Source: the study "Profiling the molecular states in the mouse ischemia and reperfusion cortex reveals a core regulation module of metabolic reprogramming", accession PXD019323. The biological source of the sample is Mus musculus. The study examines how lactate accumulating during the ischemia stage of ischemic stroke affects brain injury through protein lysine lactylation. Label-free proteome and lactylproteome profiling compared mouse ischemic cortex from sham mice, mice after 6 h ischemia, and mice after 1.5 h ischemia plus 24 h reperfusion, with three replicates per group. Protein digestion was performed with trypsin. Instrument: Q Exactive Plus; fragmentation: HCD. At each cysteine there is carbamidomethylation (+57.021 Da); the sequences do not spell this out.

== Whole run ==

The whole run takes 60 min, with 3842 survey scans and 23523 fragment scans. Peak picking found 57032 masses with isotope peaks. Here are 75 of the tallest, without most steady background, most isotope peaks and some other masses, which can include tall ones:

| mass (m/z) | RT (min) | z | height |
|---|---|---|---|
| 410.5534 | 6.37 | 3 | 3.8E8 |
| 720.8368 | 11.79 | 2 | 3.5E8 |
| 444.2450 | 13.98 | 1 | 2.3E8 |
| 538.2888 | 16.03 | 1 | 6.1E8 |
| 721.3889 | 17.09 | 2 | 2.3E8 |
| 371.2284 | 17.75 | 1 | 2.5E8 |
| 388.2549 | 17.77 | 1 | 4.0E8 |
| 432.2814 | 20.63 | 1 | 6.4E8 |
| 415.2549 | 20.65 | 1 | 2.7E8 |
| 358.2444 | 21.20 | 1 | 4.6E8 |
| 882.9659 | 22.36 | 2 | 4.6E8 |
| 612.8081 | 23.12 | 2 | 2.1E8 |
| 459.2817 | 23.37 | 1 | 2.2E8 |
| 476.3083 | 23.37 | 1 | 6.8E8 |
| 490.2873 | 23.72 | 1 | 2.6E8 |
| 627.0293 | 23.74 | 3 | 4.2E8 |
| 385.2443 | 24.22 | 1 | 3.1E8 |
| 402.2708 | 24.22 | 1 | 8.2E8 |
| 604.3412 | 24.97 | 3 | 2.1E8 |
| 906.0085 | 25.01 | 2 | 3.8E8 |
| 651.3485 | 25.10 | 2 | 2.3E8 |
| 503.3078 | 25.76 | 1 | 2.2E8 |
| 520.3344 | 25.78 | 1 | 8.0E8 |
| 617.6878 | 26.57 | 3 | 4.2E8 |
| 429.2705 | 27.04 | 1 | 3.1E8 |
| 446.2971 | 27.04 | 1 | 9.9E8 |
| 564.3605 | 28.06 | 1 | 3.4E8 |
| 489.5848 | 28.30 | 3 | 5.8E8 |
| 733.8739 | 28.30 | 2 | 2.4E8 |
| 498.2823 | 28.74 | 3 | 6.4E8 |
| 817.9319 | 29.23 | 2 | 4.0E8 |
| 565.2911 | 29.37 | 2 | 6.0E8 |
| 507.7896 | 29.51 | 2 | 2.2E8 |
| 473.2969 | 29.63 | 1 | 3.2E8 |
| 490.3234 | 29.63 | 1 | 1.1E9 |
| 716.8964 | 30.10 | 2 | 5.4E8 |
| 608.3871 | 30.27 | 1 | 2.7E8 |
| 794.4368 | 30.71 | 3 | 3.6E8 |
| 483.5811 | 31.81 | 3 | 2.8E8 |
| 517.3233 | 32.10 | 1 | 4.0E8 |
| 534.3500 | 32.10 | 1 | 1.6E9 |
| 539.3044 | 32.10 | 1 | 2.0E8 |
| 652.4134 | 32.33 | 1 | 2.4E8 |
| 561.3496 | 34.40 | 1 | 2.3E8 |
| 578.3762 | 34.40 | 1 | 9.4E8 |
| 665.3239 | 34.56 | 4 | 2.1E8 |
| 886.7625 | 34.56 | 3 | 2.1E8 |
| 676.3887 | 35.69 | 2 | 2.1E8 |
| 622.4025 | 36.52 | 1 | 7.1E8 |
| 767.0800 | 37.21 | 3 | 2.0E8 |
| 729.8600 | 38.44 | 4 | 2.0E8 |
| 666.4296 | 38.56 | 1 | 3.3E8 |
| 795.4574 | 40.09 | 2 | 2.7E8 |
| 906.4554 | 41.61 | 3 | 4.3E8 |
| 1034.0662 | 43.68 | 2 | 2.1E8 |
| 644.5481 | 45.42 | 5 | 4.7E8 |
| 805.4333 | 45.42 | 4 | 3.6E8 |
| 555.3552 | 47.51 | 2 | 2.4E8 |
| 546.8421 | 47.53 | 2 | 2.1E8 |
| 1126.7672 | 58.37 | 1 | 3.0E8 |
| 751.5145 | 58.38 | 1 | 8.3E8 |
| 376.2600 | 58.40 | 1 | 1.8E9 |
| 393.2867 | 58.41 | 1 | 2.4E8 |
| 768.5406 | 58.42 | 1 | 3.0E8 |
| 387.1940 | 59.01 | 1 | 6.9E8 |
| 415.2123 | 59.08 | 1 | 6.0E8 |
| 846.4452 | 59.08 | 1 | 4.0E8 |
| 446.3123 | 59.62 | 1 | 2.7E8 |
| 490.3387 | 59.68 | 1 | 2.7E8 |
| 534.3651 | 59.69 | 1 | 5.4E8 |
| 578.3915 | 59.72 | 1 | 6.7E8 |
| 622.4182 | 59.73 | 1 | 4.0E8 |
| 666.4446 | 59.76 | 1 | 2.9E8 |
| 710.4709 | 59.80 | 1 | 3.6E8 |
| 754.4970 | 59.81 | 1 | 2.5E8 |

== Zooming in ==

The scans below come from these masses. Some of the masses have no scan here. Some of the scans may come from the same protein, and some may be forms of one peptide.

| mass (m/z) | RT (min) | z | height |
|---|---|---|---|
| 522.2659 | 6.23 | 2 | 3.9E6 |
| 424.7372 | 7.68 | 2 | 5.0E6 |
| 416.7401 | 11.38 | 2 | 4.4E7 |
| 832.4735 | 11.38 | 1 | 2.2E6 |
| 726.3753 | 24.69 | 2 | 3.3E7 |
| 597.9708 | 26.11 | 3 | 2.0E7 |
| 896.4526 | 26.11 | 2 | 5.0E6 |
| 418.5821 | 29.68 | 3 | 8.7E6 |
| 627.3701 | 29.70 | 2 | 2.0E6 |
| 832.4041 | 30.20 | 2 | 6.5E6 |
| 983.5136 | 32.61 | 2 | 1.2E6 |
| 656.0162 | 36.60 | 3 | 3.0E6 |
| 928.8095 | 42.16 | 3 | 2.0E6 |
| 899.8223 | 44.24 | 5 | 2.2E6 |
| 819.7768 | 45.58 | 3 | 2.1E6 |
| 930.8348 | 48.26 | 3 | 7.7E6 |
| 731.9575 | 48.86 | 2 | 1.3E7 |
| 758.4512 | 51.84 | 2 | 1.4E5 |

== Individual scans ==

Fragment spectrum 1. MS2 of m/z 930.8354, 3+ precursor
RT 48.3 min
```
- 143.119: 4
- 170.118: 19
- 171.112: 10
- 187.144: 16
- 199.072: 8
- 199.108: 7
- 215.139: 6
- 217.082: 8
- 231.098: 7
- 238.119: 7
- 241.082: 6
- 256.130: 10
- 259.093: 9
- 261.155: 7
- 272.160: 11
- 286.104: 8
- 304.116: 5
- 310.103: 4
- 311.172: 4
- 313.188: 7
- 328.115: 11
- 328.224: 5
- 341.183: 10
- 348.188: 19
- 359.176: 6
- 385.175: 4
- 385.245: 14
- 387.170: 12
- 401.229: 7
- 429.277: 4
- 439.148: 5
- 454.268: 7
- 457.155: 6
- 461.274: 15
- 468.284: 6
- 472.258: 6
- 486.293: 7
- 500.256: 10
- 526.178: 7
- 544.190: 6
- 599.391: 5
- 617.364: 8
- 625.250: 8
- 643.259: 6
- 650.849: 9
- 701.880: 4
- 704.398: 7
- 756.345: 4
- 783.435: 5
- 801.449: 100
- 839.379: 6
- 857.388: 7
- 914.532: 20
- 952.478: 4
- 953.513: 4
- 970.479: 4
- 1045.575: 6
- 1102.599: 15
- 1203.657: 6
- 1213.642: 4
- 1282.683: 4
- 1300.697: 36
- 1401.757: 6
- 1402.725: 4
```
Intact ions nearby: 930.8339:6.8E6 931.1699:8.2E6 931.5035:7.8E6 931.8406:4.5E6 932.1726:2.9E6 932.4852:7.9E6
Peptide call: EESESVLTLK(+86.04)GLTP(+15.99)TGMLPSGVLSGGK at M+1
Est. probability: 35%
Other candidates: EESESVLTLK(+86.04)GLTPTGM(+15.99)LPSGVLSGGK at M+1 5%; another sequence or form 60%
Localization is not certain.
What each peak is, assuming the first:
```
- 143.119: 4 <int(GL-CO)>
- 170.118: 19 <?>
- 171.112: 10 <int(GL)>
- 187.144: 16 <int(LT-CO)>
- 199.072: 8 <int(ES-H2O)>
- 199.108: 7 <?>
- 215.139: 6 <int(LT)>
- 217.082: 8 <int(ES)>
- 231.098: 7 <a2+>
- 238.119: 7 <?>
- 241.082: 6 <b2-H2O+>
- 256.130: 10 <?>
- 259.093: 9 <b2+>
- 261.155: 7 <y3+>
- 272.160: 11 <y6-NH3++>
- 286.104: 8 <int(SES-H2O)>
- 304.116: 5 <int(SES)>
- 310.103: 4 <?>
- 311.172: 4 <?>
- 313.188: 7 <?>
- 328.115: 11 <b3-H2O+>
- 328.224: 5 <int(LK(+86.04))>
- 341.183: 10 <int(PSGV)>
- 348.188: 19 <y4+>
- 359.176: 6 <?>
- 385.175: 4 <?>
- 385.245: 14 <int(LK(+86.04)G)>
- 387.170: 12 <?>
- 401.229: 7 <y9++>
- 429.277: 4 <?>
- 439.148: 5 <?>
- 454.268: 7 <int(PSGVL)>
- 457.155: 6 <b4-H2O+>
- 461.274: 15 <y5+>
- 468.284: 6 <?>
- 472.258: 6 <?>
- 486.293: 7 <int(TLK(+86.04)G)>
- 500.256: 10 <?>
- 526.178: 7 <?>
- 544.190: 6 <b5-H2O+>
- 599.391: 5 <?>
- 617.364: 8 <y7+>
- 625.250: 8 <?>
- 643.259: 6 <b6-H2O+>
- 650.849: 9 <?>
- 701.880: 4 <?>
- 704.398: 7 <y8+>
- 756.345: 4 <b7-H2O+>
- 783.435: 5 <y9-H2O+>
- 801.449: 100 <y9+>
- 839.379: 6 <?>
- 857.388: 7 <b8-H2O+>
- 914.532: 20 <y10+>
- 952.478: 4 <?>
- 953.513: 4 <?>
- 970.479: 4 <b9-H2O+>
- 1045.575: 6 <y11+>
- 1102.599: 15 <y12+>
- 1203.657: 6 <y13+>
- 1213.642: 4 <?>
- 1282.683: 4 <?>
- 1300.697: 36 <?>
- 1401.757: 6 <?>
- 1402.725: 4 <?>
```

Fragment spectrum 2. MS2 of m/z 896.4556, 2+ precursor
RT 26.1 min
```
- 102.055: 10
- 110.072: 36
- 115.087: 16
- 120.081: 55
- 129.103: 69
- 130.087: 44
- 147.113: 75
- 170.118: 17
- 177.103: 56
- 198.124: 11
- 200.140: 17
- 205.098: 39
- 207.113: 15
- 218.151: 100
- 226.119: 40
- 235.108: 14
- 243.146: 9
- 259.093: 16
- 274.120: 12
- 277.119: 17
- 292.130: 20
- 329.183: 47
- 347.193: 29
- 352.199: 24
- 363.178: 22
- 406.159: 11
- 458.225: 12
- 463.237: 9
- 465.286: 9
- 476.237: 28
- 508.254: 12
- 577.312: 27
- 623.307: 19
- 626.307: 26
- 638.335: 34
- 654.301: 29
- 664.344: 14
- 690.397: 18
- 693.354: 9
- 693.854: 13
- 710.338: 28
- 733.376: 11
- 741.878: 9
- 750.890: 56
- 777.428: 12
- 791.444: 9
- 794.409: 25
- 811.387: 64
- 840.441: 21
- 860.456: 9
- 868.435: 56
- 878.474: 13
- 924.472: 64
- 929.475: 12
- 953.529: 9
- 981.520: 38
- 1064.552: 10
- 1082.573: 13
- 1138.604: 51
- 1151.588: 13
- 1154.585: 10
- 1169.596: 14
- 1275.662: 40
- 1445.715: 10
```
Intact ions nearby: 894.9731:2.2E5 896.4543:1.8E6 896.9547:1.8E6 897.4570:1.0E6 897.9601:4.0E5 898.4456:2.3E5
Peptide call: GFSPQHK(+86.04)ITSFEEAK
Est. probability: 90%
Other candidates: none close
What each peak is:
```
- 102.055: 10 <imm(E)>
- 110.072: 36 <imm(H)>
- 115.087: 16 <?>
- 120.081: 55 <imm(F)>
- 129.103: 69 <y1-H2O+>
- 130.087: 44 <y1-NH3+>
- 147.113: 75 <y1+>
- 170.118: 17 <?>
- 177.103: 56 <a2+>
- 198.124: 11 <int(PQ-CO)>
- 200.140: 17 <y2-H2O+>
- 205.098: 39 <b2+>
- 207.113: 15 <int(FS-CO)>
- 218.151: 100 <y2+>
- 226.119: 40 <int(PQ)>
- 235.108: 14 <int(FS)>
- 243.146: 9 <?>
- 259.093: 16 <int(EE)>
- 274.120: 12 <b3-H2O+>
- 277.119: 17 <int(FE)>
- 292.130: 20 <b3+>
- 329.183: 47 <y3-H2O+>
- 347.193: 29 <y3+>
- 352.199: 24 <int(HK(+86.04))>
- 363.178: 22 <int(PQH)>
- 406.159: 11 <int(FEE)>
- 458.225: 12 <y4-H2O+>
- 463.237: 9 <?>
- 465.286: 9 <int(HK(+86.04)I)>
- 476.237: 28 <y4+>
- 508.254: 12 <?>
- 577.312: 27 <int(PQHK(+86.04))>
- 623.307: 19 <y5+>
- 626.307: 26 <a6+>
- 638.335: 34 <y10++>
- 654.301: 29 <b6+>
- 664.344: 14 <?>
- 690.397: 18 <int(PQHK(+86.04)I)>
- 693.354: 9 <y11-H2O++>
- 693.854: 13 <y11-NH3++>
- 710.338: 28 <y6+>
- 733.376: 11 <?>
- 741.878: 9 <y12-H2O++>
- 750.890: 56 <y12++>
- 777.428: 12 <?>
- 791.444: 9 <int(PQHK(+86.04)IT)>
- 794.409: 25 <y13++>
- 811.387: 64 <y7+>
- 840.441: 21 <a7+>
- 860.456: 9 <?>
- 868.435: 56 <b7+>
- 878.474: 13 <?>
- 924.472: 64 <y8+>
- 929.475: 12 <?>
- 953.529: 9 <a8+>
- 981.520: 38 <b8+>
- 1064.552: 10 <b9-H2O+>
- 1082.573: 13 <b9+>
- 1138.604: 51 <y9+>
- 1151.588: 13 <b10-H2O+>
- 1154.585: 10 <?>
- 1169.596: 14 <b10+>
- 1275.662: 40 <y10+>
- 1445.715: 10 <b12+>
```

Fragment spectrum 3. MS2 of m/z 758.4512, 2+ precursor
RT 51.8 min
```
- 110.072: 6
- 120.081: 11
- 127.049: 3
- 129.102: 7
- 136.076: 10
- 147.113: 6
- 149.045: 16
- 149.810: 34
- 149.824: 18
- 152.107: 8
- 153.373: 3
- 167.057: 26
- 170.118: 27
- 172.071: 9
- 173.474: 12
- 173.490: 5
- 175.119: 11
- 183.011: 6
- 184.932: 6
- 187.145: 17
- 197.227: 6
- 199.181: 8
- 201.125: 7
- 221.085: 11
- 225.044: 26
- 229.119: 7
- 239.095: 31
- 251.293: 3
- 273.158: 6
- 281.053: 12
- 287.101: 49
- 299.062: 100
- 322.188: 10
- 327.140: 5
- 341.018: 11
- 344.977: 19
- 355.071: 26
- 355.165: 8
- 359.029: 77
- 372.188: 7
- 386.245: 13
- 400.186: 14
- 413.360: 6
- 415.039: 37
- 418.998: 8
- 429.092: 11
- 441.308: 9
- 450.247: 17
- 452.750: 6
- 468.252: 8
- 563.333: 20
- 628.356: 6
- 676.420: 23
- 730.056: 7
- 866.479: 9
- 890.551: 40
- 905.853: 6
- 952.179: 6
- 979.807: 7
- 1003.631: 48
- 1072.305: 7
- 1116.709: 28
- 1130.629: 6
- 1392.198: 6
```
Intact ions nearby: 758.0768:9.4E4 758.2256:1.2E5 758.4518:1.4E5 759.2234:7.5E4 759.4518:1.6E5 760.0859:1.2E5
Peptide call: GNDLLLK(+86.04)LLQFR
Est. probability: 90%
Other candidates: none close
What each peak is:
```
- 110.072: 6 <?>
- 120.081: 11 <imm(F)>
- 127.049: 3 <?>
- 129.102: 7 <?>
- 136.076: 10 <?>
- 147.113: 6 <?>
- 149.045: 16 <?>
- 149.810: 34 <?>
- 149.824: 18 <?>
- 152.107: 8 <?>
- 153.373: 3 <?>
- 167.057: 26 <?>
- 170.118: 27 <?>
- 172.071: 9 <b2+>
- 173.474: 12 <?>
- 173.490: 5 <?>
- 175.119: 11 <y1+>
- 183.011: 6 <?>
- 184.932: 6 <?>
- 187.145: 17 <?>
- 197.227: 6 <?>
- 199.181: 8 <?>
- 201.125: 7 <?>
- 221.085: 11 <?>
- 225.044: 26 <?>
- 229.119: 7 <?>
- 239.095: 31 <?>
- 251.293: 3 <?>
- 273.158: 6 <?>
- 281.053: 12 <?>
- 287.101: 49 <b3+>
- 299.062: 100 <?>
- 322.188: 10 <y2+>
- 327.140: 5 <?>
- 341.018: 11 <?>
- 344.977: 19 <?>
- 355.071: 26 <?>
- 355.165: 8 <?>
- 359.029: 77 <?>
- 372.188: 7 <a4+>
- 386.245: 13 <?>
- 400.186: 14 <b4+>
- 413.360: 6 <?>
- 415.039: 37 <?>
- 418.998: 8 <?>
- 429.092: 11 <?>
- 441.308: 9 <int(LLK(+86.04))>
- 450.247: 17 <y3+>
- 452.750: 6 <?>
- 468.252: 8 <?>
- 563.333: 20 <y4+>
- 628.356: 6 <?>
- 676.420: 23 <y5+>
- 730.056: 7 <?>
- 866.479: 9 <?>
- 890.551: 40 <y6+>
- 905.853: 6 <?>
- 952.179: 6 <?>
- 979.807: 7 <?>
- 1003.631: 48 <y7+>
- 1072.305: 7 <?>
- 1116.709: 28 <y8+>
- 1130.629: 6 <?>
- 1392.198: 6 <?>
```

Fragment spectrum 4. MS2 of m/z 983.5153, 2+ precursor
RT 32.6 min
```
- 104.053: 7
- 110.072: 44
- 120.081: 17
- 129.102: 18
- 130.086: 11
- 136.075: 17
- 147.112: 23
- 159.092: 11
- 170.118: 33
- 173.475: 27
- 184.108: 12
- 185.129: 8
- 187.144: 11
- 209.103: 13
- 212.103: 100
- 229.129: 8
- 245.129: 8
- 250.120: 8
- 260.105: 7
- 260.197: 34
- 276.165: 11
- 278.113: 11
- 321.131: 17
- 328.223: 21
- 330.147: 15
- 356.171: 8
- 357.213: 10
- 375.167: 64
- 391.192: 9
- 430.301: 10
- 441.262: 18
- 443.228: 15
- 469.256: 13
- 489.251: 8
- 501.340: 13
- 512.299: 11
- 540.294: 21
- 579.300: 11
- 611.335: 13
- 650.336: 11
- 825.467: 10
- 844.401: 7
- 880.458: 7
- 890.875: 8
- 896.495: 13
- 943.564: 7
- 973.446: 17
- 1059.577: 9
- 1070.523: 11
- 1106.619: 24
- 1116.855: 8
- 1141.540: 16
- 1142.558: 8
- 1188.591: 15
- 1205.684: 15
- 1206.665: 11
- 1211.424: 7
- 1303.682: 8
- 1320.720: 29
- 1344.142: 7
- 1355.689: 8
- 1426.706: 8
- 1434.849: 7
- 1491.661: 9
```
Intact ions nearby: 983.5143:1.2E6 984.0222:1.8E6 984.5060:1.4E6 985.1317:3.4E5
Peptide call: SAPNYLDVYNNK(+86.04)AAVLK
Est. probability: 90%
Other candidates: none close
What each peak is:
```
- 104.053: 7 <?>
- 110.072: 44 <?>
- 120.081: 17 <?>
- 129.102: 18 <y1-H2O+>
- 130.086: 11 <y1-NH3+>
- 136.075: 17 <imm(Y)>
- 147.112: 23 <y1+>
- 159.092: 11 <?>
- 170.118: 33 <?>
- 173.475: 27 <?>
- 184.108: 12 <?>
- 185.129: 8 <?>
- 187.144: 11 <?>
- 209.103: 13 <?>
- 212.103: 100 <?>
- 229.129: 8 <?>
- 245.129: 8 <?>
- 250.120: 8 <?>
- 260.105: 7 <?>
- 260.197: 34 <y2+>
- 276.165: 11 <?>
- 278.113: 11 <?>
- 321.131: 17 <?>
- 328.223: 21 <?>
- 330.147: 15 <?>
- 356.171: 8 <?>
- 357.213: 10 <?>
- 375.167: 64 <?>
- 391.192: 9 <?>
- 430.301: 10 <y4+>
- 441.262: 18 <?>
- 443.228: 15 <?>
- 469.256: 13 <?>
- 489.251: 8 <?>
- 501.340: 13 <y5+>
- 512.299: 11 <?>
- 540.294: 21 <?>
- 579.300: 11 <?>
- 611.335: 13 <?>
- 650.336: 11 <?>
- 825.467: 10 <?>
- 844.401: 7 <?>
- 880.458: 7 <?>
- 890.875: 8 <?>
- 896.495: 13 <?>
- 943.564: 7 <y8+>
- 973.446: 17 <?>
- 1059.577: 9 <?>
- 1070.523: 11 <?>
- 1106.619: 24 <y9+>
- 1116.855: 8 <?>
- 1141.540: 16 <?>
- 1142.558: 8 <?>
- 1188.591: 15 <?>
- 1205.684: 15 <y10+>
- 1206.665: 11 <?>
- 1211.424: 7 <?>
- 1303.682: 8 <y11-NH3+>
- 1320.720: 29 <y11+>
- 1344.142: 7 <?>
- 1355.689: 8 <?>
- 1426.706: 8 <?>
- 1434.849: 7 <?>
- 1491.661: 9 <?>
```

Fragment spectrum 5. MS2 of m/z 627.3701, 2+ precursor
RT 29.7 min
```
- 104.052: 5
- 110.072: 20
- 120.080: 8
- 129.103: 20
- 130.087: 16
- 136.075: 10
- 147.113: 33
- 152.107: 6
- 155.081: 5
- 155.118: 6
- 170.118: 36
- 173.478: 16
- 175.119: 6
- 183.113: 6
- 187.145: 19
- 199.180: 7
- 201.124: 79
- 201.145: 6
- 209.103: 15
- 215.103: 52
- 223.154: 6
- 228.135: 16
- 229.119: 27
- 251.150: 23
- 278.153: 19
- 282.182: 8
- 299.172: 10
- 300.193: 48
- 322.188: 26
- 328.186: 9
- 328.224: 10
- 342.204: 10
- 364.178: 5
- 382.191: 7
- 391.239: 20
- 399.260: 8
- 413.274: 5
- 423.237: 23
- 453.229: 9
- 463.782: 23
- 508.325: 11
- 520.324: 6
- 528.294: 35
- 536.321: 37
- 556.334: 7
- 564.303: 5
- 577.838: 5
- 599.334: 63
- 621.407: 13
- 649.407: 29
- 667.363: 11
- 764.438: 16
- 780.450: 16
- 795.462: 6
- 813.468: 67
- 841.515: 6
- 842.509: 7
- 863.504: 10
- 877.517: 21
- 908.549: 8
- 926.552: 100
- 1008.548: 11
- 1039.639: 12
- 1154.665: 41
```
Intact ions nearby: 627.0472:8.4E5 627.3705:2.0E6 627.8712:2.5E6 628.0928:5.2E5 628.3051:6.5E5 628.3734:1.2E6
Peptide call: VDILK(+86.04)AHLMK
Est. probability: 90%
Other candidates: none close
What each peak is:
```
- 104.052: 5 <imm(M)>
- 110.072: 20 <imm(H)>
- 120.080: 8 <?>
- 129.103: 20 <y1-H2O+>
- 130.087: 16 <y1-NH3+>
- 136.075: 10 <?>
- 147.113: 33 <y1+>
- 152.107: 6 <?>
- 155.081: 5 <?>
- 155.118: 6 <?>
- 170.118: 36 <?>
- 173.478: 16 <?>
- 175.119: 6 <?>
- 183.113: 6 <?>
- 187.145: 19 <?>
- 199.180: 7 <?>
- 201.124: 79 <int(DI-CO)>
- 201.145: 6 <?>
- 209.103: 15 <int(AH)>
- 215.103: 52 <b2+>
- 223.154: 6 <int(HL-CO)>
- 228.135: 16 <?>
- 229.119: 27 <int(DI)>
- 251.150: 23 <int(HL)>
- 278.153: 19 <y2+>
- 282.182: 8 <?>
- 299.172: 10 <?>
- 300.193: 48 <a3+>
- 322.188: 26 <int(AHL)>
- 328.186: 9 <b3+>
- 328.224: 10 <int(LK(+86.04))>
- 342.204: 10 <int(DIL)>
- 364.178: 5 <?>
- 382.191: 7 <int(HLM)>
- 391.239: 20 <y3+>
- 399.260: 8 <int(LK(+86.04)A)>
- 413.274: 5 <?>
- 423.237: 23 <int(K(+86.04)AH)>
- 453.229: 9 <int(AHLM)>
- 463.782: 23 <y7++>
- 508.325: 11 <?>
- 520.324: 6 <y8++>
- 528.294: 35 <y4+>
- 536.321: 37 <int(LK(+86.04)AH)>
- 556.334: 7 <int(DILK(+86.04))>
- 564.303: 5 <?>
- 577.838: 5 <y9++>
- 599.334: 63 <y5+>
- 621.407: 13 <?>
- 649.407: 29 <?>
- 667.363: 11 <?>
- 764.438: 16 <?>
- 780.450: 16 <?>
- 795.462: 6 <?>
- 813.468: 67 <y6+>
- 841.515: 6 <?>
- 842.509: 7 <?>
- 863.504: 10 <b7+>
- 877.517: 21 <?>
- 908.549: 8 <?>
- 926.552: 100 <y7+>
- 1008.548: 11 <?>
- 1039.639: 12 <y8+>
- 1154.665: 41 <y9+>
```

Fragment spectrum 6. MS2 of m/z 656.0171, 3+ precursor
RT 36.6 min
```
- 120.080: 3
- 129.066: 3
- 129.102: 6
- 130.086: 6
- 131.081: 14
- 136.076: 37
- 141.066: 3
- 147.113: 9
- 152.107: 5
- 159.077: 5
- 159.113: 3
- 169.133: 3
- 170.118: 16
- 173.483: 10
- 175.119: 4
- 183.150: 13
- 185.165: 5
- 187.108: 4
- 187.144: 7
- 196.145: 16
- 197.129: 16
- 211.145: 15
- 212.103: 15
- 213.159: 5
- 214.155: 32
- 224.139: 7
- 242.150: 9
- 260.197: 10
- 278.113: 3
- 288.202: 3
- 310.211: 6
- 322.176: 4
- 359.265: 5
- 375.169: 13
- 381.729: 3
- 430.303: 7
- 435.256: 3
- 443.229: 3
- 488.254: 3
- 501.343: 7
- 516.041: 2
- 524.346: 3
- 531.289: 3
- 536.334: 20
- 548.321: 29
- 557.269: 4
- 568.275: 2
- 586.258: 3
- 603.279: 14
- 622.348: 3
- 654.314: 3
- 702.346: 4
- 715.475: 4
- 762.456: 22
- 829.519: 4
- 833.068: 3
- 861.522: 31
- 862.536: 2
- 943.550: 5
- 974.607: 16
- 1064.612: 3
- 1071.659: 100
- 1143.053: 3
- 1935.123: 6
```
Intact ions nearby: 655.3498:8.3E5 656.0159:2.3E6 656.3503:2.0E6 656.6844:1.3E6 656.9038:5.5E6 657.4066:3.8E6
The same neutral mass as scan 4, in a different charge state, but 4 min later. Shared peaks include scan 4's y1+, y2+, y4+, y5+ and y8+.
Peptide call: SAPNYLDVYNNK(+86.04)AAVLK
Est. probability: 75%
Other candidates: another sequence or form 25%
What each peak is:
```
- 120.080: 3 <?>
- 129.066: 3 <?>
- 129.102: 6 <y1-H2O+>
- 130.086: 6 <y1-NH3+>
- 131.081: 14 <a2+>
- 136.076: 37 <imm(Y)>
- 141.066: 3 <b2-H2O+>
- 147.113: 9 <y1+>
- 152.107: 5 <?>
- 159.077: 5 <b2+>
- 159.113: 3 <?>
- 169.133: 3 <?>
- 170.118: 16 <?>
- 173.483: 10 <?>
- 175.119: 4 <?>
- 183.150: 13 <?>
- 185.165: 5 <?>
- 187.108: 4 <?>
- 187.144: 7 <?>
- 196.145: 16 <?>
- 197.129: 16 <?>
- 211.145: 15 <?>
- 212.103: 15 <?>
- 213.159: 5 <?>
- 214.155: 32 <?>
- 224.139: 7 <?>
- 242.150: 9 <?>
- 260.197: 10 <y2+>
- 278.113: 3 <?>
- 288.202: 3 <?>
- 310.211: 6 <?>
- 322.176: 4 <?>
- 359.265: 5 <y3+>
- 375.169: 13 <?>
- 381.729: 3 <?>
- 430.303: 7 <y4+>
- 435.256: 3 <?>
- 443.229: 3 <?>
- 488.254: 3 <?>
- 501.343: 7 <y5+>
- 516.041: 2 <?>
- 524.346: 3 <?>
- 531.289: 3 <?>
- 536.334: 20 <?>
- 548.321: 29 <?>
- 557.269: 4 <?>
- 568.275: 2 <?>
- 586.258: 3 <?>
- 603.279: 14 <?>
- 622.348: 3 <?>
- 654.314: 3 <?>
- 702.346: 4 <?>
- 715.475: 4 <y6+>
- 762.456: 22 <?>
- 829.519: 4 <y7+>
- 833.068: 3 <?>
- 861.522: 31 <?>
- 862.536: 2 <?>
- 943.550: 5 <y8+>
- 974.607: 16 <?>
- 1064.612: 3 <?>
- 1071.659: 100 <?>
- 1143.053: 3 <?>
- 1935.123: 6 <?>
```

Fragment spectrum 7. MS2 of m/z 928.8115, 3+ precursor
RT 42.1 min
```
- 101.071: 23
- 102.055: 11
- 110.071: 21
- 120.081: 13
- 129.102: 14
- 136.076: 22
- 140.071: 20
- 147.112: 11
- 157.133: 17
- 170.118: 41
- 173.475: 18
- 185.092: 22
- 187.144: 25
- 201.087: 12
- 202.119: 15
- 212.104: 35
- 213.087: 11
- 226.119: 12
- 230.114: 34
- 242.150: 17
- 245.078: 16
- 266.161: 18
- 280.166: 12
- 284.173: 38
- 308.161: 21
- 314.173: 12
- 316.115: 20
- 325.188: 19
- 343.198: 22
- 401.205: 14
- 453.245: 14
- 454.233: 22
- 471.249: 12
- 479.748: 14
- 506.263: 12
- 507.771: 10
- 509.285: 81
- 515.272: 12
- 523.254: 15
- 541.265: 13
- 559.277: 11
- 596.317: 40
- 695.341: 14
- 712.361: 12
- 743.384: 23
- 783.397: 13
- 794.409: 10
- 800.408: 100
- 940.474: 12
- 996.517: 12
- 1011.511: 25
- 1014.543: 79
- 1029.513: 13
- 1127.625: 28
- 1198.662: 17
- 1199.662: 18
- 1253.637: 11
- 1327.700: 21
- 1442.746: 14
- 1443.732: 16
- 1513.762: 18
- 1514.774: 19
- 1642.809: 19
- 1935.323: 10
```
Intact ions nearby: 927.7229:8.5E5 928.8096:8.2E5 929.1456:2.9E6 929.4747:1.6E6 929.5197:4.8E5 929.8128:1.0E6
Peptide call: QTLQSATVEAIEADEAIK(+86.04)GFSPQHK
Est. probability: 90%
Other candidates: none close
What each peak is:
```
- 101.071: 23 <a1+>
- 102.055: 11 <imm(E)>
- 110.071: 21 <imm(H)>
- 120.081: 13 <imm(F)>
- 129.102: 14 <y1-H2O+>
- 136.076: 22 <?>
- 140.071: 20 <?>
- 147.112: 11 <y1+>
- 157.133: 17 <?>
- 170.118: 41 <?>
- 173.475: 18 <?>
- 185.092: 22 <int(SP)>
- 187.144: 25 <?>
- 201.087: 12 <int(EA)>
- 202.119: 15 <a2+>
- 212.104: 35 <b2-H2O+>
- 213.087: 11 <b2-NH3+>
- 226.119: 12 <int(PQ)>
- 230.114: 34 <b2+>
- 242.150: 17 <int(LQ)>
- 245.078: 16 <int(DE)>
- 266.161: 18 <y2-H2O+>
- 280.166: 12 <?>
- 284.173: 38 <y2+>
- 308.161: 21 <?>
- 314.173: 12 <int(EAI)>
- 316.115: 20 <int(EAD)>
- 325.188: 19 <b3-H2O+>
- 343.198: 22 <b3+>
- 401.205: 14 <int(ATVE)>
- 453.245: 14 <b4-H2O+>
- 454.233: 22 <b4-NH3+>
- 471.249: 12 <b4+>
- 479.748: 14 <?>
- 506.263: 12 <int(K(+86.04)GFS)>
- 507.771: 10 <y8++>
- 509.285: 81 <y4+>
- 515.272: 12 <?>
- 523.254: 15 <?>
- 541.265: 13 <b5-NH3+>
- 559.277: 11 <?>
- 596.317: 40 <y5+>
- 695.341: 14 <?>
- 712.361: 12 <b7-H2O+>
- 743.384: 23 <y6+>
- 783.397: 13 <?>
- 794.409: 10 <?>
- 800.408: 100 <y7+>
- 940.474: 12 <b9-H2O+>
- 996.517: 12 <y8-H2O+>
- 1011.511: 25 <b10-H2O+>
- 1014.543: 79 <y8+>
- 1029.513: 13 <b10+>
- 1127.625: 28 <y9+>
- 1198.662: 17 <y10+>
- 1199.662: 18 <y10+ M+1>
- 1253.637: 11 <b12-H2O+>
- 1327.700: 21 <y11+>
- 1442.746: 14 <y12+>
- 1443.732: 16 <?>
- 1513.762: 18 <y13+>
- 1514.774: 19 <y13+ M+1>
- 1642.809: 19 <y14+>
- 1935.323: 10 <?>
```

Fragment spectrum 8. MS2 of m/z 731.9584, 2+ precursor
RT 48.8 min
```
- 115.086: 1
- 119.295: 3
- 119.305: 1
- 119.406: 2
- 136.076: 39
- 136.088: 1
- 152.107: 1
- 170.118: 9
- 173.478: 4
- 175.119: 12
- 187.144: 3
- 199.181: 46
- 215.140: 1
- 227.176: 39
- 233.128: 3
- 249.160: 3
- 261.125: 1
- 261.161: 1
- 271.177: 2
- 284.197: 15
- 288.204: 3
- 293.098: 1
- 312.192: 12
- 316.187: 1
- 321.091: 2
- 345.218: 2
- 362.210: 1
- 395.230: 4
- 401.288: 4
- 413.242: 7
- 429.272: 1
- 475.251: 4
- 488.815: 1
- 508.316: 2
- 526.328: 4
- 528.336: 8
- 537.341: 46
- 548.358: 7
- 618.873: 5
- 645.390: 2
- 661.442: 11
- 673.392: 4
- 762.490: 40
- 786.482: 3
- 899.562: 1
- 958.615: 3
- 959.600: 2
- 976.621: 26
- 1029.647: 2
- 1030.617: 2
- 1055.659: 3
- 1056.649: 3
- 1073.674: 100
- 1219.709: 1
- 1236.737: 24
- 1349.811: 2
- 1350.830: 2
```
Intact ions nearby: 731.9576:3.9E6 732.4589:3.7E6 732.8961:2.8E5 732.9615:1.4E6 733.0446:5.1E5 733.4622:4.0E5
Peptide call: ILYPK(+86.04)TLFLLR
Est. probability: 90%
Other candidates: none close
What each peak is:
```
- 115.086: 1 <?>
- 119.295: 3 <?>
- 119.305: 1 <?>
- 119.406: 2 <?>
- 136.076: 39 <imm(Y)>
- 136.088: 1 <?>
- 152.107: 1 <?>
- 170.118: 9 <?>
- 173.478: 4 <?>
- 175.119: 12 <y1+>
- 187.144: 3 <int(TL-CO)>
- 199.181: 46 <a2+>
- 215.140: 1 <int(TL)>
- 227.176: 39 <b2+>
- 233.128: 3 <int(YP-CO)>
- 249.160: 3 <?>
- 261.125: 1 <int(YP)>
- 261.161: 1 <int(LF)>
- 271.177: 2 <y2-NH3+>
- 284.197: 15 <int(PK(+86.04)-CO)>
- 288.204: 3 <y2+>
- 293.098: 1 <?>
- 312.192: 12 <int(PK(+86.04))>
- 316.187: 1 <int(K(+86.04)T)>
- 321.091: 2 <?>
- 345.218: 2 <?>
- 362.210: 1 <int(TLF)>
- 395.230: 4 <int(PK(+86.04)T-H2O)>
- 401.288: 4 <y3+>
- 413.242: 7 <int(PK(+86.04)T)>
- 429.272: 1 <int(K(+86.04)TL)>
- 475.251: 4 <?>
- 488.815: 1 <y7++>
- 508.316: 2 <?>
- 526.328: 4 <int(PK(+86.04)TL)>
- 528.336: 8 <y8-H2O++>
- 537.341: 46 <y8++>
- 548.358: 7 <y4+>
- 618.873: 5 <y9++>
- 645.390: 2 <?>
- 661.442: 11 <y5+>
- 673.392: 4 <int(PK(+86.04)TLF)>
- 762.490: 40 <y6+>
- 786.482: 3 <int(PK(+86.04)TLFL)>
- 899.562: 1 <?>
- 958.615: 3 <y7-H2O+>
- 959.600: 2 <y7-NH3+>
- 976.621: 26 <y7+>
- 1029.647: 2 <?>
- 1030.617: 2 <?>
- 1055.659: 3 <y8-H2O+>
- 1056.649: 3 <y8-NH3+>
- 1073.674: 100 <y8+>
- 1219.709: 1 <y9-NH3+>
- 1236.737: 24 <y9+>
- 1349.811: 2 <y10+>
- 1350.830: 2 <?>
```

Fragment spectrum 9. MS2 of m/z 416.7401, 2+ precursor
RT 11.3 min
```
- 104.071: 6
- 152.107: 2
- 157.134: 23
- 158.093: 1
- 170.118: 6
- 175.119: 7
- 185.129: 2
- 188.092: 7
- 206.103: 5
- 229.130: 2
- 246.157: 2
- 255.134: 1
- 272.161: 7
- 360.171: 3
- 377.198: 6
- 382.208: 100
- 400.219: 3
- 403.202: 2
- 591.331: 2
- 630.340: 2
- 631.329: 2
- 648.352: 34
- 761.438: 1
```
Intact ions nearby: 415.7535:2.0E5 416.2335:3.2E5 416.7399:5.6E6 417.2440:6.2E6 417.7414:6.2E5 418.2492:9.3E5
Peptide call: AIGK(+86.04)MAR
Est. probability: 90%
Other candidates: none close
What each peak is:
```
- 104.071: 6 <?>
- 152.107: 2 <?>
- 157.134: 23 <a2+>
- 158.093: 1 <y1-NH3+>
- 170.118: 6 <?>
- 175.119: 7 <y1+>
- 185.129: 2 <b2+>
- 188.092: 7 <?>
- 206.103: 5 <?>
- 229.130: 2 <y2-NH3+>
- 246.157: 2 <y2+>
- 255.134: 1 <?>
- 272.161: 7 <?>
- 360.171: 3 <y3-NH3+>
- 377.198: 6 <y3+>
- 382.208: 100 <?>
- 400.219: 3 <?>
- 403.202: 2 <int(GK(+86.04)M)>
- 591.331: 2 <y4+>
- 630.340: 2 <?>
- 631.329: 2 <y5-NH3+>
- 648.352: 34 <y5+>
- 761.438: 1 <y6+>
```

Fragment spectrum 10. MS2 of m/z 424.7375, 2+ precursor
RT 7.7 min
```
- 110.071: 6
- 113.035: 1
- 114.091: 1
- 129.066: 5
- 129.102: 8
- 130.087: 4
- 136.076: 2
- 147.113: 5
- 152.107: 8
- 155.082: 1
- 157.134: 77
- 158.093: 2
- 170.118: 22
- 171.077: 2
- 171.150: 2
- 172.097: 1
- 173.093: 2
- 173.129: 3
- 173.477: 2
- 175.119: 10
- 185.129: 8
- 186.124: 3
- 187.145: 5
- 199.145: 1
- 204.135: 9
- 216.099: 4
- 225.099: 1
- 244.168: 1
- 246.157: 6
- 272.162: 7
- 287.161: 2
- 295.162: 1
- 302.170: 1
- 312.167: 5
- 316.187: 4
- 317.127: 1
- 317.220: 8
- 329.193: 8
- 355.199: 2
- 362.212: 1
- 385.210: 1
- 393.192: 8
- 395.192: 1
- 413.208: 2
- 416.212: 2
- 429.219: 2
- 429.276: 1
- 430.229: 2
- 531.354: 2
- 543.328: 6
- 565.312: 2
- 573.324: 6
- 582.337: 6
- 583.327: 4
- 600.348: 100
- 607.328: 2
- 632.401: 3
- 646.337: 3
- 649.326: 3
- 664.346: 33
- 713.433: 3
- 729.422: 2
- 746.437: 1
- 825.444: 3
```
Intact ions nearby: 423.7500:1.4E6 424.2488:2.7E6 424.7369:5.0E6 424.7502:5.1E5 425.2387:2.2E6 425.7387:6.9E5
Compared with scan 9, the neutral mass is about 15.99 Da heavier. Shared peaks include scan 9's b2+, y1+ and y2+. Shifted by that mass: scan 9's y3+ to 393.19, y4+ to 607.33, y5+ to 664.35.
Peptide call: AIGK(+86.04)M(+15.99)AR
Est. probability: 90%
Other candidates: none close
What each peak is:
```
- 110.071: 6 <?>
- 113.035: 1 <?>
- 114.091: 1 <?>
- 129.066: 5 <?>
- 129.102: 8 <?>
- 130.087: 4 <?>
- 136.076: 2 <?>
- 147.113: 5 <?>
- 152.107: 8 <?>
- 155.082: 1 <?>
- 157.134: 77 <a2+>
- 158.093: 2 <y1-NH3+>
- 170.118: 22 <?>
- 171.077: 2 <?>
- 171.150: 2 <?>
- 172.097: 1 <?>
- 173.093: 2 <?>
- 173.129: 3 <?>
- 173.477: 2 <?>
- 175.119: 10 <y1+>
- 185.129: 8 <b2+>
- 186.124: 3 <?>
- 187.145: 5 <?>
- 199.145: 1 <?>
- 204.135: 9 <?>
- 216.099: 4 <?>
- 225.099: 1 <?>
- 244.168: 1 <?>
- 246.157: 6 <y2+>
- 272.162: 7 <?>
- 287.161: 2 <?>
- 295.162: 1 <?>
- 302.170: 1 <?>
- 312.167: 5 <?>
- 316.187: 4 <?>
- 317.127: 1 <?>
- 317.220: 8 <?>
- 329.193: 8 <y3-CH4SO+>
- 355.199: 2 <?>
- 362.212: 1 <?>
- 385.210: 1 <?>
- 393.192: 8 <y3+>
- 395.192: 1 <?>
- 413.208: 2 <?>
- 416.212: 2 <?>
- 429.219: 2 <?>
- 429.276: 1 <?>
- 430.229: 2 <?>
- 531.354: 2 <?>
- 543.328: 6 <y4-CH4SO+>
- 565.312: 2 <?>
- 573.324: 6 <?>
- 582.337: 6 <?>
- 583.327: 4 <?>
- 600.348: 100 <y5-CH4SO+>
- 607.328: 2 <y4+>
- 632.401: 3 <?>
- 646.337: 3 <?>
- 649.326: 3 <?>
- 664.346: 33 <y5+>
- 713.433: 3 <y6-CH4SO+>
- 729.422: 2 <?>
- 746.437: 1 <?>
- 825.444: 3 <?>
```

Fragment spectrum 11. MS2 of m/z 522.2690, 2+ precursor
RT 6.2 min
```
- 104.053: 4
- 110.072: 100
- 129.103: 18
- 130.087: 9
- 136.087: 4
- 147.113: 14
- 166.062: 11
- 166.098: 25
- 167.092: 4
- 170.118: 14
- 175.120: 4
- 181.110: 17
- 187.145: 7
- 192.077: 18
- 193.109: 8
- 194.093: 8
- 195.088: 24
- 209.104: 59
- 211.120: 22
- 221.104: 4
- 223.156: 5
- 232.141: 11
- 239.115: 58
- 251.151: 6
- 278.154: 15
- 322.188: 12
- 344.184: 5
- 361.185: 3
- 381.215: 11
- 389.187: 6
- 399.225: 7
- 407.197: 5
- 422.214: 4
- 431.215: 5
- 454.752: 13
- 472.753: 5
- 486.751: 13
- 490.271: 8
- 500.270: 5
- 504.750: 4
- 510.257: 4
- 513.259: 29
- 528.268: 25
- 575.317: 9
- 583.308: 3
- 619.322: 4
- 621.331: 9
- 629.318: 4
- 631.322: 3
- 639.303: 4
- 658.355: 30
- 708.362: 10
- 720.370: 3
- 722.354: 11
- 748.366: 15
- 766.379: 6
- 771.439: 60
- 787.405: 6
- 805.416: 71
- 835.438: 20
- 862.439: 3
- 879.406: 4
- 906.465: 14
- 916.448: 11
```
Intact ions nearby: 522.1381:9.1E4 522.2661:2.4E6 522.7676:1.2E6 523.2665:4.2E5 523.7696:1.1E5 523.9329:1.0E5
Peptide call: AHLM(+15.99)K(+86.04)EGR
Est. probability: 90%
Other candidates: none close
What each peak is:
```
- 104.053: 4 <imm(M)>
- 110.072: 100 <imm(H)>
- 129.103: 18 <?>
- 130.087: 9 <?>
- 136.087: 4 <?>
- 147.113: 14 <?>
- 166.062: 11 <?>
- 166.098: 25 <?>
- 167.092: 4 <?>
- 170.118: 14 <?>
- 175.120: 4 <y1+>
- 181.110: 17 <a2+>
- 187.145: 7 <?>
- 192.077: 18 <?>
- 193.109: 8 <?>
- 194.093: 8 <?>
- 195.088: 24 <?>
- 209.104: 59 <b2+>
- 211.120: 22 <?>
- 221.104: 4 <?>
- 223.156: 5 <?>
- 232.141: 11 <y2+>
- 239.115: 58 <?>
- 251.151: 6 <?>
- 278.154: 15 <?>
- 322.188: 12 <b3+>
- 344.184: 5 <?>
- 361.185: 3 <y3+>
- 381.215: 11 <?>
- 389.187: 6 <?>
- 399.225: 7 <?>
- 407.197: 5 <?>
- 422.214: 4 <?>
- 431.215: 5 <?>
- 454.752: 13 <y7-CH4SO++>
- 472.753: 5 <?>
- 486.751: 13 <y7++>
- 490.271: 8 <precursor-CH4SO++>
- 500.270: 5 <?>
- 504.750: 4 <?>
- 510.257: 4 <?>
- 513.259: 29 <?>
- 528.268: 25 <?>
- 575.317: 9 <y4+>
- 583.308: 3 <?>
- 619.322: 4 <?>
- 621.331: 9 <?>
- 629.318: 4 <?>
- 631.322: 3 <?>
- 639.303: 4 <?>
- 658.355: 30 <y5-CH4SO+>
- 708.362: 10 <?>
- 720.370: 3 <?>
- 722.354: 11 <y5+>
- 748.366: 15 <?>
- 766.379: 6 <?>
- 771.439: 60 <y6-CH4SO+>
- 787.405: 6 <?>
- 805.416: 71 <?>
- 835.438: 20 <y6+>
- 862.439: 3 <?>
- 879.406: 4 <?>
- 906.465: 14 <?>
- 916.448: 11 <?>
```

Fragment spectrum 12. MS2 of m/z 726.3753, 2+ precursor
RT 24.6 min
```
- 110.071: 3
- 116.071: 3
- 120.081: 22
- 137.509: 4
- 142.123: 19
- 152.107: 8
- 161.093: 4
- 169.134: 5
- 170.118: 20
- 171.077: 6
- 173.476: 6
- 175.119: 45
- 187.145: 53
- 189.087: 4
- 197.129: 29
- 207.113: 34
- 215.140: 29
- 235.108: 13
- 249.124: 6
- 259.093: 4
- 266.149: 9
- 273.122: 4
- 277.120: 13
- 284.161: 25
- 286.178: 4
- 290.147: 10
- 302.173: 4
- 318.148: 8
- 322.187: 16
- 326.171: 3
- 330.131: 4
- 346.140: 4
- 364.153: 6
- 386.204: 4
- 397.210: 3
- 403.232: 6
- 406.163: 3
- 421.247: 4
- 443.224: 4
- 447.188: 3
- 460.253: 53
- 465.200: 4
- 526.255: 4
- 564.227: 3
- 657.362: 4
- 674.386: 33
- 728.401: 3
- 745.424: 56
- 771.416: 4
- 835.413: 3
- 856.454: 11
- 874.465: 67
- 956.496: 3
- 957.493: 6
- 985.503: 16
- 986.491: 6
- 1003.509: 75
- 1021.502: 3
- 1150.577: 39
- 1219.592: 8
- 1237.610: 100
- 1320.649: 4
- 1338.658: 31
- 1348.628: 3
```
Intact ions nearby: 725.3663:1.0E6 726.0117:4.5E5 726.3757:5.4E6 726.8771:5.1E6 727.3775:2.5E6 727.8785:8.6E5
Peptide call: ITSFEEAK(+86.04)GLDR
Est. probability: 90%
Other candidates: none close
What each peak is:
```
- 110.071: 3 <?>
- 116.071: 3 <?>
- 120.081: 22 <imm(F)>
- 137.509: 4 <?>
- 142.123: 19 <?>
- 152.107: 8 <?>
- 161.093: 4 <int(TS-CO)>
- 169.134: 5 <?>
- 170.118: 20 <?>
- 171.077: 6 <int(TS-H2O)>
- 173.476: 6 <?>
- 175.119: 45 <y1+>
- 187.145: 53 <a2+>
- 189.087: 4 <int(TS)>
- 197.129: 29 <b2-H2O+>
- 207.113: 34 <int(SF-CO)>
- 215.140: 29 <b2+>
- 235.108: 13 <int(SF)>
- 249.124: 6 <int(FE-CO)>
- 259.093: 4 <int(EE)>
- 266.149: 9 <?>
- 273.122: 4 <y2-NH3+>
- 277.120: 13 <int(FE)>
- 284.161: 25 <b3-H2O+>
- 286.178: 4 <int(AK(+86.04))>
- 290.147: 10 <y2+>
- 302.173: 4 <b3+>
- 318.148: 8 <?>
- 322.187: 16 <?>
- 326.171: 3 <?>
- 330.131: 4 <int(EEA)>
- 346.140: 4 <int(SFE-H2O)>
- 364.153: 6 <int(SFE)>
- 386.204: 4 <y3-NH3+>
- 397.210: 3 <?>
- 403.232: 6 <y3+>
- 406.163: 3 <int(FEE)>
- 421.247: 4 <?>
- 443.224: 4 <y4-NH3+>
- 447.188: 3 <?>
- 460.253: 53 <y4+>
- 465.200: 4 <int(TSFE)>
- 526.255: 4 <?>
- 564.227: 3 <?>
- 657.362: 4 <y5-NH3+>
- 674.386: 33 <y5+>
- 728.401: 3 <y6-NH3+>
- 745.424: 56 <y6+>
- 771.416: 4 <?>
- 835.413: 3 <?>
- 856.454: 11 <y7-H2O+>
- 874.465: 67 <y7+>
- 956.496: 3 <?>
- 957.493: 6 <?>
- 985.503: 16 <y8-H2O+>
- 986.491: 6 <y8-NH3+>
- 1003.509: 75 <y8+>
- 1021.502: 3 <?>
- 1150.577: 39 <y9+>
- 1219.592: 8 <y10-H2O+>
- 1237.610: 100 <y10+>
- 1320.649: 4 <y11-H2O+>
- 1338.658: 31 <y11+>
- 1348.628: 3 <?>
```

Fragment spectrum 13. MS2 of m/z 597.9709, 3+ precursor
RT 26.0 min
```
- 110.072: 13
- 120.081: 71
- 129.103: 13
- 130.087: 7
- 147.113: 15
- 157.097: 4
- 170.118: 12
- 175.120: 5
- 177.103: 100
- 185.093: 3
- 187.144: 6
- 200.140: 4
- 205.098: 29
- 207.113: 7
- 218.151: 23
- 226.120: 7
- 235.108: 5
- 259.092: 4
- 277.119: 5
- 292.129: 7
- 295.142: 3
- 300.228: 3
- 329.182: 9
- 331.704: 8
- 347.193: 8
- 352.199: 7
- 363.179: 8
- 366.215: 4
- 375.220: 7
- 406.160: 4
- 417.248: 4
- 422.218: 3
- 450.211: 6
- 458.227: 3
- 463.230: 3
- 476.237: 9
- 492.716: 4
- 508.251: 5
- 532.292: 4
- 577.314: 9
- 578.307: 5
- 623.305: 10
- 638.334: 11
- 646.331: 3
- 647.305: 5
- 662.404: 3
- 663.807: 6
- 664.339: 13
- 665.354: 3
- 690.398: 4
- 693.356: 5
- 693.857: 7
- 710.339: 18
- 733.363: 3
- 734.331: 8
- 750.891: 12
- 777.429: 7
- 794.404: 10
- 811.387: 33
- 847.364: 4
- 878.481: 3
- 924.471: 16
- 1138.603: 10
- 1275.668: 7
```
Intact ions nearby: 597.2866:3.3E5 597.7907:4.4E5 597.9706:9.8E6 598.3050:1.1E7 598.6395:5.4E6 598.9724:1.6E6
The same neutral mass as scan 2, in a different charge state and at about the same time. Shared peaks include that scan's y6+, y7+, y8+, y9+, y10+, y10++, y12++ and y13++.
Peptide call: GFSPQHK(+86.04)ITSFEEAK
Est. probability: 90%
Other candidates: none close
What each peak is:
```
- 110.072: 13 <imm(H)>
- 120.081: 71 <imm(F)>
- 129.103: 13 <y1-H2O+>
- 130.087: 7 <y1-NH3+>
- 147.113: 15 <y1+>
- 157.097: 4 <int(SP-CO)>
- 170.118: 12 <?>
- 175.120: 5 <?>
- 177.103: 100 <a2+>
- 185.093: 3 <int(SP)>
- 187.144: 6 <?>
- 200.140: 4 <y2-H2O+>
- 205.098: 29 <b2+>
- 207.113: 7 <int(FS-CO)>
- 218.151: 23 <y2+>
- 226.120: 7 <int(PQ)>
- 235.108: 5 <int(FS)>
- 259.092: 4 <int(EE)>
- 277.119: 5 <int(FE)>
- 292.129: 7 <b3+>
- 295.142: 3 <?>
- 300.228: 3 <?>
- 329.182: 9 <y3-H2O+>
- 331.704: 8 <?>
- 347.193: 8 <y3+>
- 352.199: 7 <int(HK(+86.04))>
- 363.179: 8 <int(PQH)>
- 366.215: 4 <?>
- 375.220: 7 <?>
- 406.160: 4 <int(FEE)>
- 417.248: 4 <?>
- 422.218: 3 <?>
- 450.211: 6 <int(SPQH)>
- 458.227: 3 <y4-H2O+>
- 463.230: 3 <?>
- 476.237: 9 <y4+>
- 492.716: 4 <?>
- 508.251: 5 <?>
- 532.292: 4 <?>
- 577.314: 9 <int(PQHK(+86.04))>
- 578.307: 5 <?>
- 623.305: 10 <y5+>
- 638.334: 11 <y10++>
- 646.331: 3 <?>
- 647.305: 5 <?>
- 662.404: 3 <?>
- 663.807: 6 <?>
- 664.339: 13 <?>
- 665.354: 3 <?>
- 690.398: 4 <int(PQHK(+86.04)I)>
- 693.356: 5 <y11-H2O++>
- 693.857: 7 <y11-NH3++>
- 710.339: 18 <y6+>
- 733.363: 3 <?>
- 734.331: 8 <?>
- 750.891: 12 <y12++>
- 777.429: 7 <?>
- 794.404: 10 <y13++>
- 811.387: 33 <y7+>
- 847.364: 4 <?>
- 878.481: 3 <?>
- 924.471: 16 <y8+>
- 1138.603: 10 <y9+>
- 1275.668: 7 <y10+>
```

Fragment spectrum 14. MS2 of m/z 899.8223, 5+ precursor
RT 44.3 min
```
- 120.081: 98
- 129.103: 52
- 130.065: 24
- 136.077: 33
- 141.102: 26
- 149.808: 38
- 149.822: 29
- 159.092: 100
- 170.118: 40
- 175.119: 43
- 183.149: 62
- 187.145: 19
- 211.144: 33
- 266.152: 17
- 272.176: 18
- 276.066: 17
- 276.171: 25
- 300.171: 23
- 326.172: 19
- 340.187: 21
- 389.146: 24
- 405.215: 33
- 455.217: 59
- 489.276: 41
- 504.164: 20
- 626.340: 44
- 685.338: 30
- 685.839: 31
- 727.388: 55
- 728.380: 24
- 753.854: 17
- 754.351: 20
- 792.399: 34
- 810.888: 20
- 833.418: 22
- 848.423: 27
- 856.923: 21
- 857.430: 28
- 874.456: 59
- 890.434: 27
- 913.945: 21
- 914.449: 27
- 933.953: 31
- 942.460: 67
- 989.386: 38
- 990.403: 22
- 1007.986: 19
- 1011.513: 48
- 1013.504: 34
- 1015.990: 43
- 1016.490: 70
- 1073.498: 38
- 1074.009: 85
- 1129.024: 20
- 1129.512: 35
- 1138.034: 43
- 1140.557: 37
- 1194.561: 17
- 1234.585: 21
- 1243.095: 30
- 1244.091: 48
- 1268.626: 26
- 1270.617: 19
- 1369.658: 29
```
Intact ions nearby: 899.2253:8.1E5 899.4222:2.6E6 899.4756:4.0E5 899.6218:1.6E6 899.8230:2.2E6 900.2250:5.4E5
Peptide call: FKEPPAYGPM(+15.99)CDILWSDPLEDFGNEK(+72.02)TQEHFTHNTVR at M+1
Est. probability: 35%
Other candidates: another sequence or form 65%
What each peak is:
```
- 120.081: 98 <imm(F)>
- 129.103: 52 <?>
- 130.065: 24 <?>
- 136.077: 33 <imm(Y)>
- 141.102: 26 <?>
- 149.808: 38 <?>
- 149.822: 29 <?>
- 159.092: 100 <imm(W)>
- 170.118: 40 <?>
- 175.119: 43 <y1+>
- 183.149: 62 <?>
- 187.145: 19 <?>
- 211.144: 33 <?>
- 266.152: 17 <int(PPA)>
- 272.176: 18 <?>
- 276.066: 17 <?>
- 276.171: 25 <b2+>
- 300.171: 23 <?>
- 326.172: 19 <int(DPL)>
- 340.187: 21 <int(PLE)>
- 389.146: 24 <int(WSD)>
- 405.215: 33 <b3+>
- 455.217: 59 <int(DPLE)>
- 489.276: 41 <y4+>
- 504.164: 20 <?>
- 626.340: 44 <y5+>
- 685.338: 30 <y11++>
- 685.839: 31 <y11++ M+1>
- 727.388: 55 <y6+>
- 728.380: 24 <?>
- 753.854: 17 <?>
- 754.351: 20 <y18+++>
- 792.399: 34 <?>
- 810.888: 20 <?>
- 833.418: 22 <b7+>
- 848.423: 27 <?>
- 856.923: 21 <?>
- 857.430: 28 <y7-NH3+>
- 874.456: 59 <y7+>
- 890.434: 27 <b8+>
- 913.945: 21 <?>
- 914.449: 27 <?>
- 933.953: 31 <?>
- 942.460: 67 <?>
- 989.386: 38 <?>
- 990.403: 22 <?>
- 1007.986: 19 <?>
- 1011.513: 48 <y8+>
- 1013.504: 34 <?>
- 1015.990: 43 <?>
- 1016.490: 70 <?>
- 1073.498: 38 <?>
- 1074.009: 85 <?>
- 1129.024: 20 <?>
- 1129.512: 35 <?>
- 1138.034: 43 <?>
- 1140.557: 37 <y9+>
- 1194.561: 17 <?>
- 1234.585: 21 <?>
- 1243.095: 30 <?>
- 1244.091: 48 <?>
- 1268.626: 26 <y10+>
- 1270.617: 19 <?>
- 1369.658: 29 <y11+>
```

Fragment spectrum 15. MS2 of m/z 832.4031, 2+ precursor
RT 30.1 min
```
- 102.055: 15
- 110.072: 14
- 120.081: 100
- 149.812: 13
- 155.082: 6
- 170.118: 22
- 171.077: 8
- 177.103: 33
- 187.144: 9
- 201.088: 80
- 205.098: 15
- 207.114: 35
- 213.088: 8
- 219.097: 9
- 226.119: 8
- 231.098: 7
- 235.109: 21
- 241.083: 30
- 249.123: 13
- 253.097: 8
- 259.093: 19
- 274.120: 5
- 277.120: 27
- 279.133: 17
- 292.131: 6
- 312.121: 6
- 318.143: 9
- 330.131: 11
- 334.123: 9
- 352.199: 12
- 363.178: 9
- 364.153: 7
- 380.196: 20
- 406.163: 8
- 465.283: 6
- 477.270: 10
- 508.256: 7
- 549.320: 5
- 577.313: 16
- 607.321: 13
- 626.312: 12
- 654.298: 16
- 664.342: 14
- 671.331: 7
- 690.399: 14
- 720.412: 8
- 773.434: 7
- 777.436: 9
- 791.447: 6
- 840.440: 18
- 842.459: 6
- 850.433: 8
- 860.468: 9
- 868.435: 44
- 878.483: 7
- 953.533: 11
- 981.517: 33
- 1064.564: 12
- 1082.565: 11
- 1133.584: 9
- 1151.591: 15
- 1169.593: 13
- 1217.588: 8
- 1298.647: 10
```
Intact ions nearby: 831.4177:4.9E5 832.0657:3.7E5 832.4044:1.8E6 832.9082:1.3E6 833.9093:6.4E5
Against scan 13, this peptide measures about 128.10 Da lighter. Shared peaks include that scan's b2+ and b3+. Moved by the same mass: scan 13's y3+ to 219.10 (y2+ here).
Peptide call: GFSPQHK(+86.04)ITSFEEA
Est. probability: 90%
Other candidates: none close
What each peak is:
```
- 102.055: 15 <imm(E)>
- 110.072: 14 <imm(H)>
- 120.081: 100 <imm(F)>
- 149.812: 13 <?>
- 155.082: 6 <?>
- 170.118: 22 <?>
- 171.077: 8 <?>
- 177.103: 33 <a2+>
- 187.144: 9 <?>
- 201.088: 80 <y2-H2O+>
- 205.098: 15 <b2+>
- 207.114: 35 <int(FS-CO)>
- 213.088: 8 <?>
- 219.097: 9 <y2+>
- 226.119: 8 <int(PQ)>
- 231.098: 7 <int(EE-CO)>
- 235.109: 21 <int(FS)>
- 241.083: 30 <int(EE-H2O)>
- 249.123: 13 <int(FE-CO)>
- 253.097: 8 <?>
- 259.093: 19 <int(EE)>
- 274.120: 5 <b3-H2O+>
- 277.120: 27 <int(FE)>
- 279.133: 17 <?>
- 292.131: 6 <b3+>
- 312.121: 6 <?>
- 318.143: 9 <?>
- 330.131: 11 <y3-H2O+>
- 334.123: 9 <?>
- 352.199: 12 <int(HK(+86.04))>
- 363.178: 9 <int(PQH)>
- 364.153: 7 <int(SFE)>
- 380.196: 20 <?>
- 406.163: 8 <int(FEE)>
- 465.283: 6 <int(HK(+86.04)I)>
- 477.270: 10 <?>
- 508.256: 7 <?>
- 549.320: 5 <?>
- 577.313: 16 <int(PQHK(+86.04))>
- 607.321: 13 <?>
- 626.312: 12 <?>
- 654.298: 16 <b6+>
- 664.342: 14 <?>
- 671.331: 7 <?>
- 690.399: 14 <int(PQHK(+86.04)I)>
- 720.412: 8 <?>
- 773.434: 7 <?>
- 777.436: 9 <?>
- 791.447: 6 <int(PQHK(+86.04)IT)>
- 840.440: 18 <a7+>
- 842.459: 6 <?>
- 850.433: 8 <b7-H2O+>
- 860.468: 9 <?>
- 868.435: 44 <b7+>
- 878.483: 7 <?>
- 953.533: 11 <?>
- 981.517: 33 <b8+>
- 1064.564: 12 <b9-H2O+>
- 1082.565: 11 <b9+>
- 1133.584: 9 <?>
- 1151.591: 15 <b10-H2O+>
- 1169.593: 13 <b10+>
- 1217.588: 8 <?>
- 1298.647: 10 <b11-H2O+>
```

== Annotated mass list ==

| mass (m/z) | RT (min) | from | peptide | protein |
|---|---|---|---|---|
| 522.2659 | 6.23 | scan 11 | AHLM(+15.99)K(+86.04)EGR | Ppp3ca |
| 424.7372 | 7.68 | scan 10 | AIGK(+86.04)M(+15.99)AR | Ppp3ca (or a close relative) |
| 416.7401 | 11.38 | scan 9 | AIGK(+86.04)MAR | Ppp3ca (or a close relative) |
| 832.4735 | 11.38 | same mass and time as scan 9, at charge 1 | AIGK(+86.04)MAR | Ppp3ca (or a close relative) |
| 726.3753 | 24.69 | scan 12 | ITSFEEAK(+86.04)GLDR | Ppp3ca |
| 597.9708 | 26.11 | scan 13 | GFSPQHK(+86.04)ITSFEEAK | Ppp3ca |
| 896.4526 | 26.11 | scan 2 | GFSPQHK(+86.04)ITSFEEAK | Ppp3ca |
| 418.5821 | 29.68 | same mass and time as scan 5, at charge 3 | VDILK(+86.04)AHLMK | Ppp3ca |
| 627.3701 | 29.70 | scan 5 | VDILK(+86.04)AHLMK | Ppp3ca |
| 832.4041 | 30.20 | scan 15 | GFSPQHK(+86.04)ITSFEEA | Ppp3ca |
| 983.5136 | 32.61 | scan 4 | SAPNYLDVYNNK(+86.04)AAVLK | Ppp3ca (or a close relative) |
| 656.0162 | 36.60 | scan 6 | SAPNYLDVYNNK(+86.04)AAVLK (uncertain) | Ppp3ca (or a close relative), if the peptide is right |
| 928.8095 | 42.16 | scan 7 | QTLQSATVEAIEADEAIK(+86.04)GFSPQHK | Ppp3ca |
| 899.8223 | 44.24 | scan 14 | FKEPPAYGPM(+15.99)CDILWSDPLEDFGNEK(+72.02)TQEHFTHNTVR at M+1 (only a guess) | Ppp3ca, if the peptide is right |
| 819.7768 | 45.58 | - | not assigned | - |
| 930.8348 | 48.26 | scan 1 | EESESVLTLK(+86.04)GLTP(+15.99)TGMLPSGVLSGGK at M+1 (only a guess) | Ppp3ca, if the peptide is right |
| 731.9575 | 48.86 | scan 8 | ILYPK(+86.04)TLFLLR | Ppp3ca |
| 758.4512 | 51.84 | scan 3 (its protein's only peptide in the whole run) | GNDLLLK(+86.04)LLQFR | Abhd16a (rests on one peptide) |

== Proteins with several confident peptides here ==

- Scans 2, 4, 5, 7, 8, 9, 10, 11, 12, 13 and 15: 9 peptides of Protein phosphatase 3 catalytic subunit alpha (Ppp3ca, P63328). These scans cover residues 43-55, 138-148, 307-323, 402-408 and 442-478 of its 521 residues. 2 of the peptides could also come from a close relative. Scans 1, 6 and 14 may belong here too.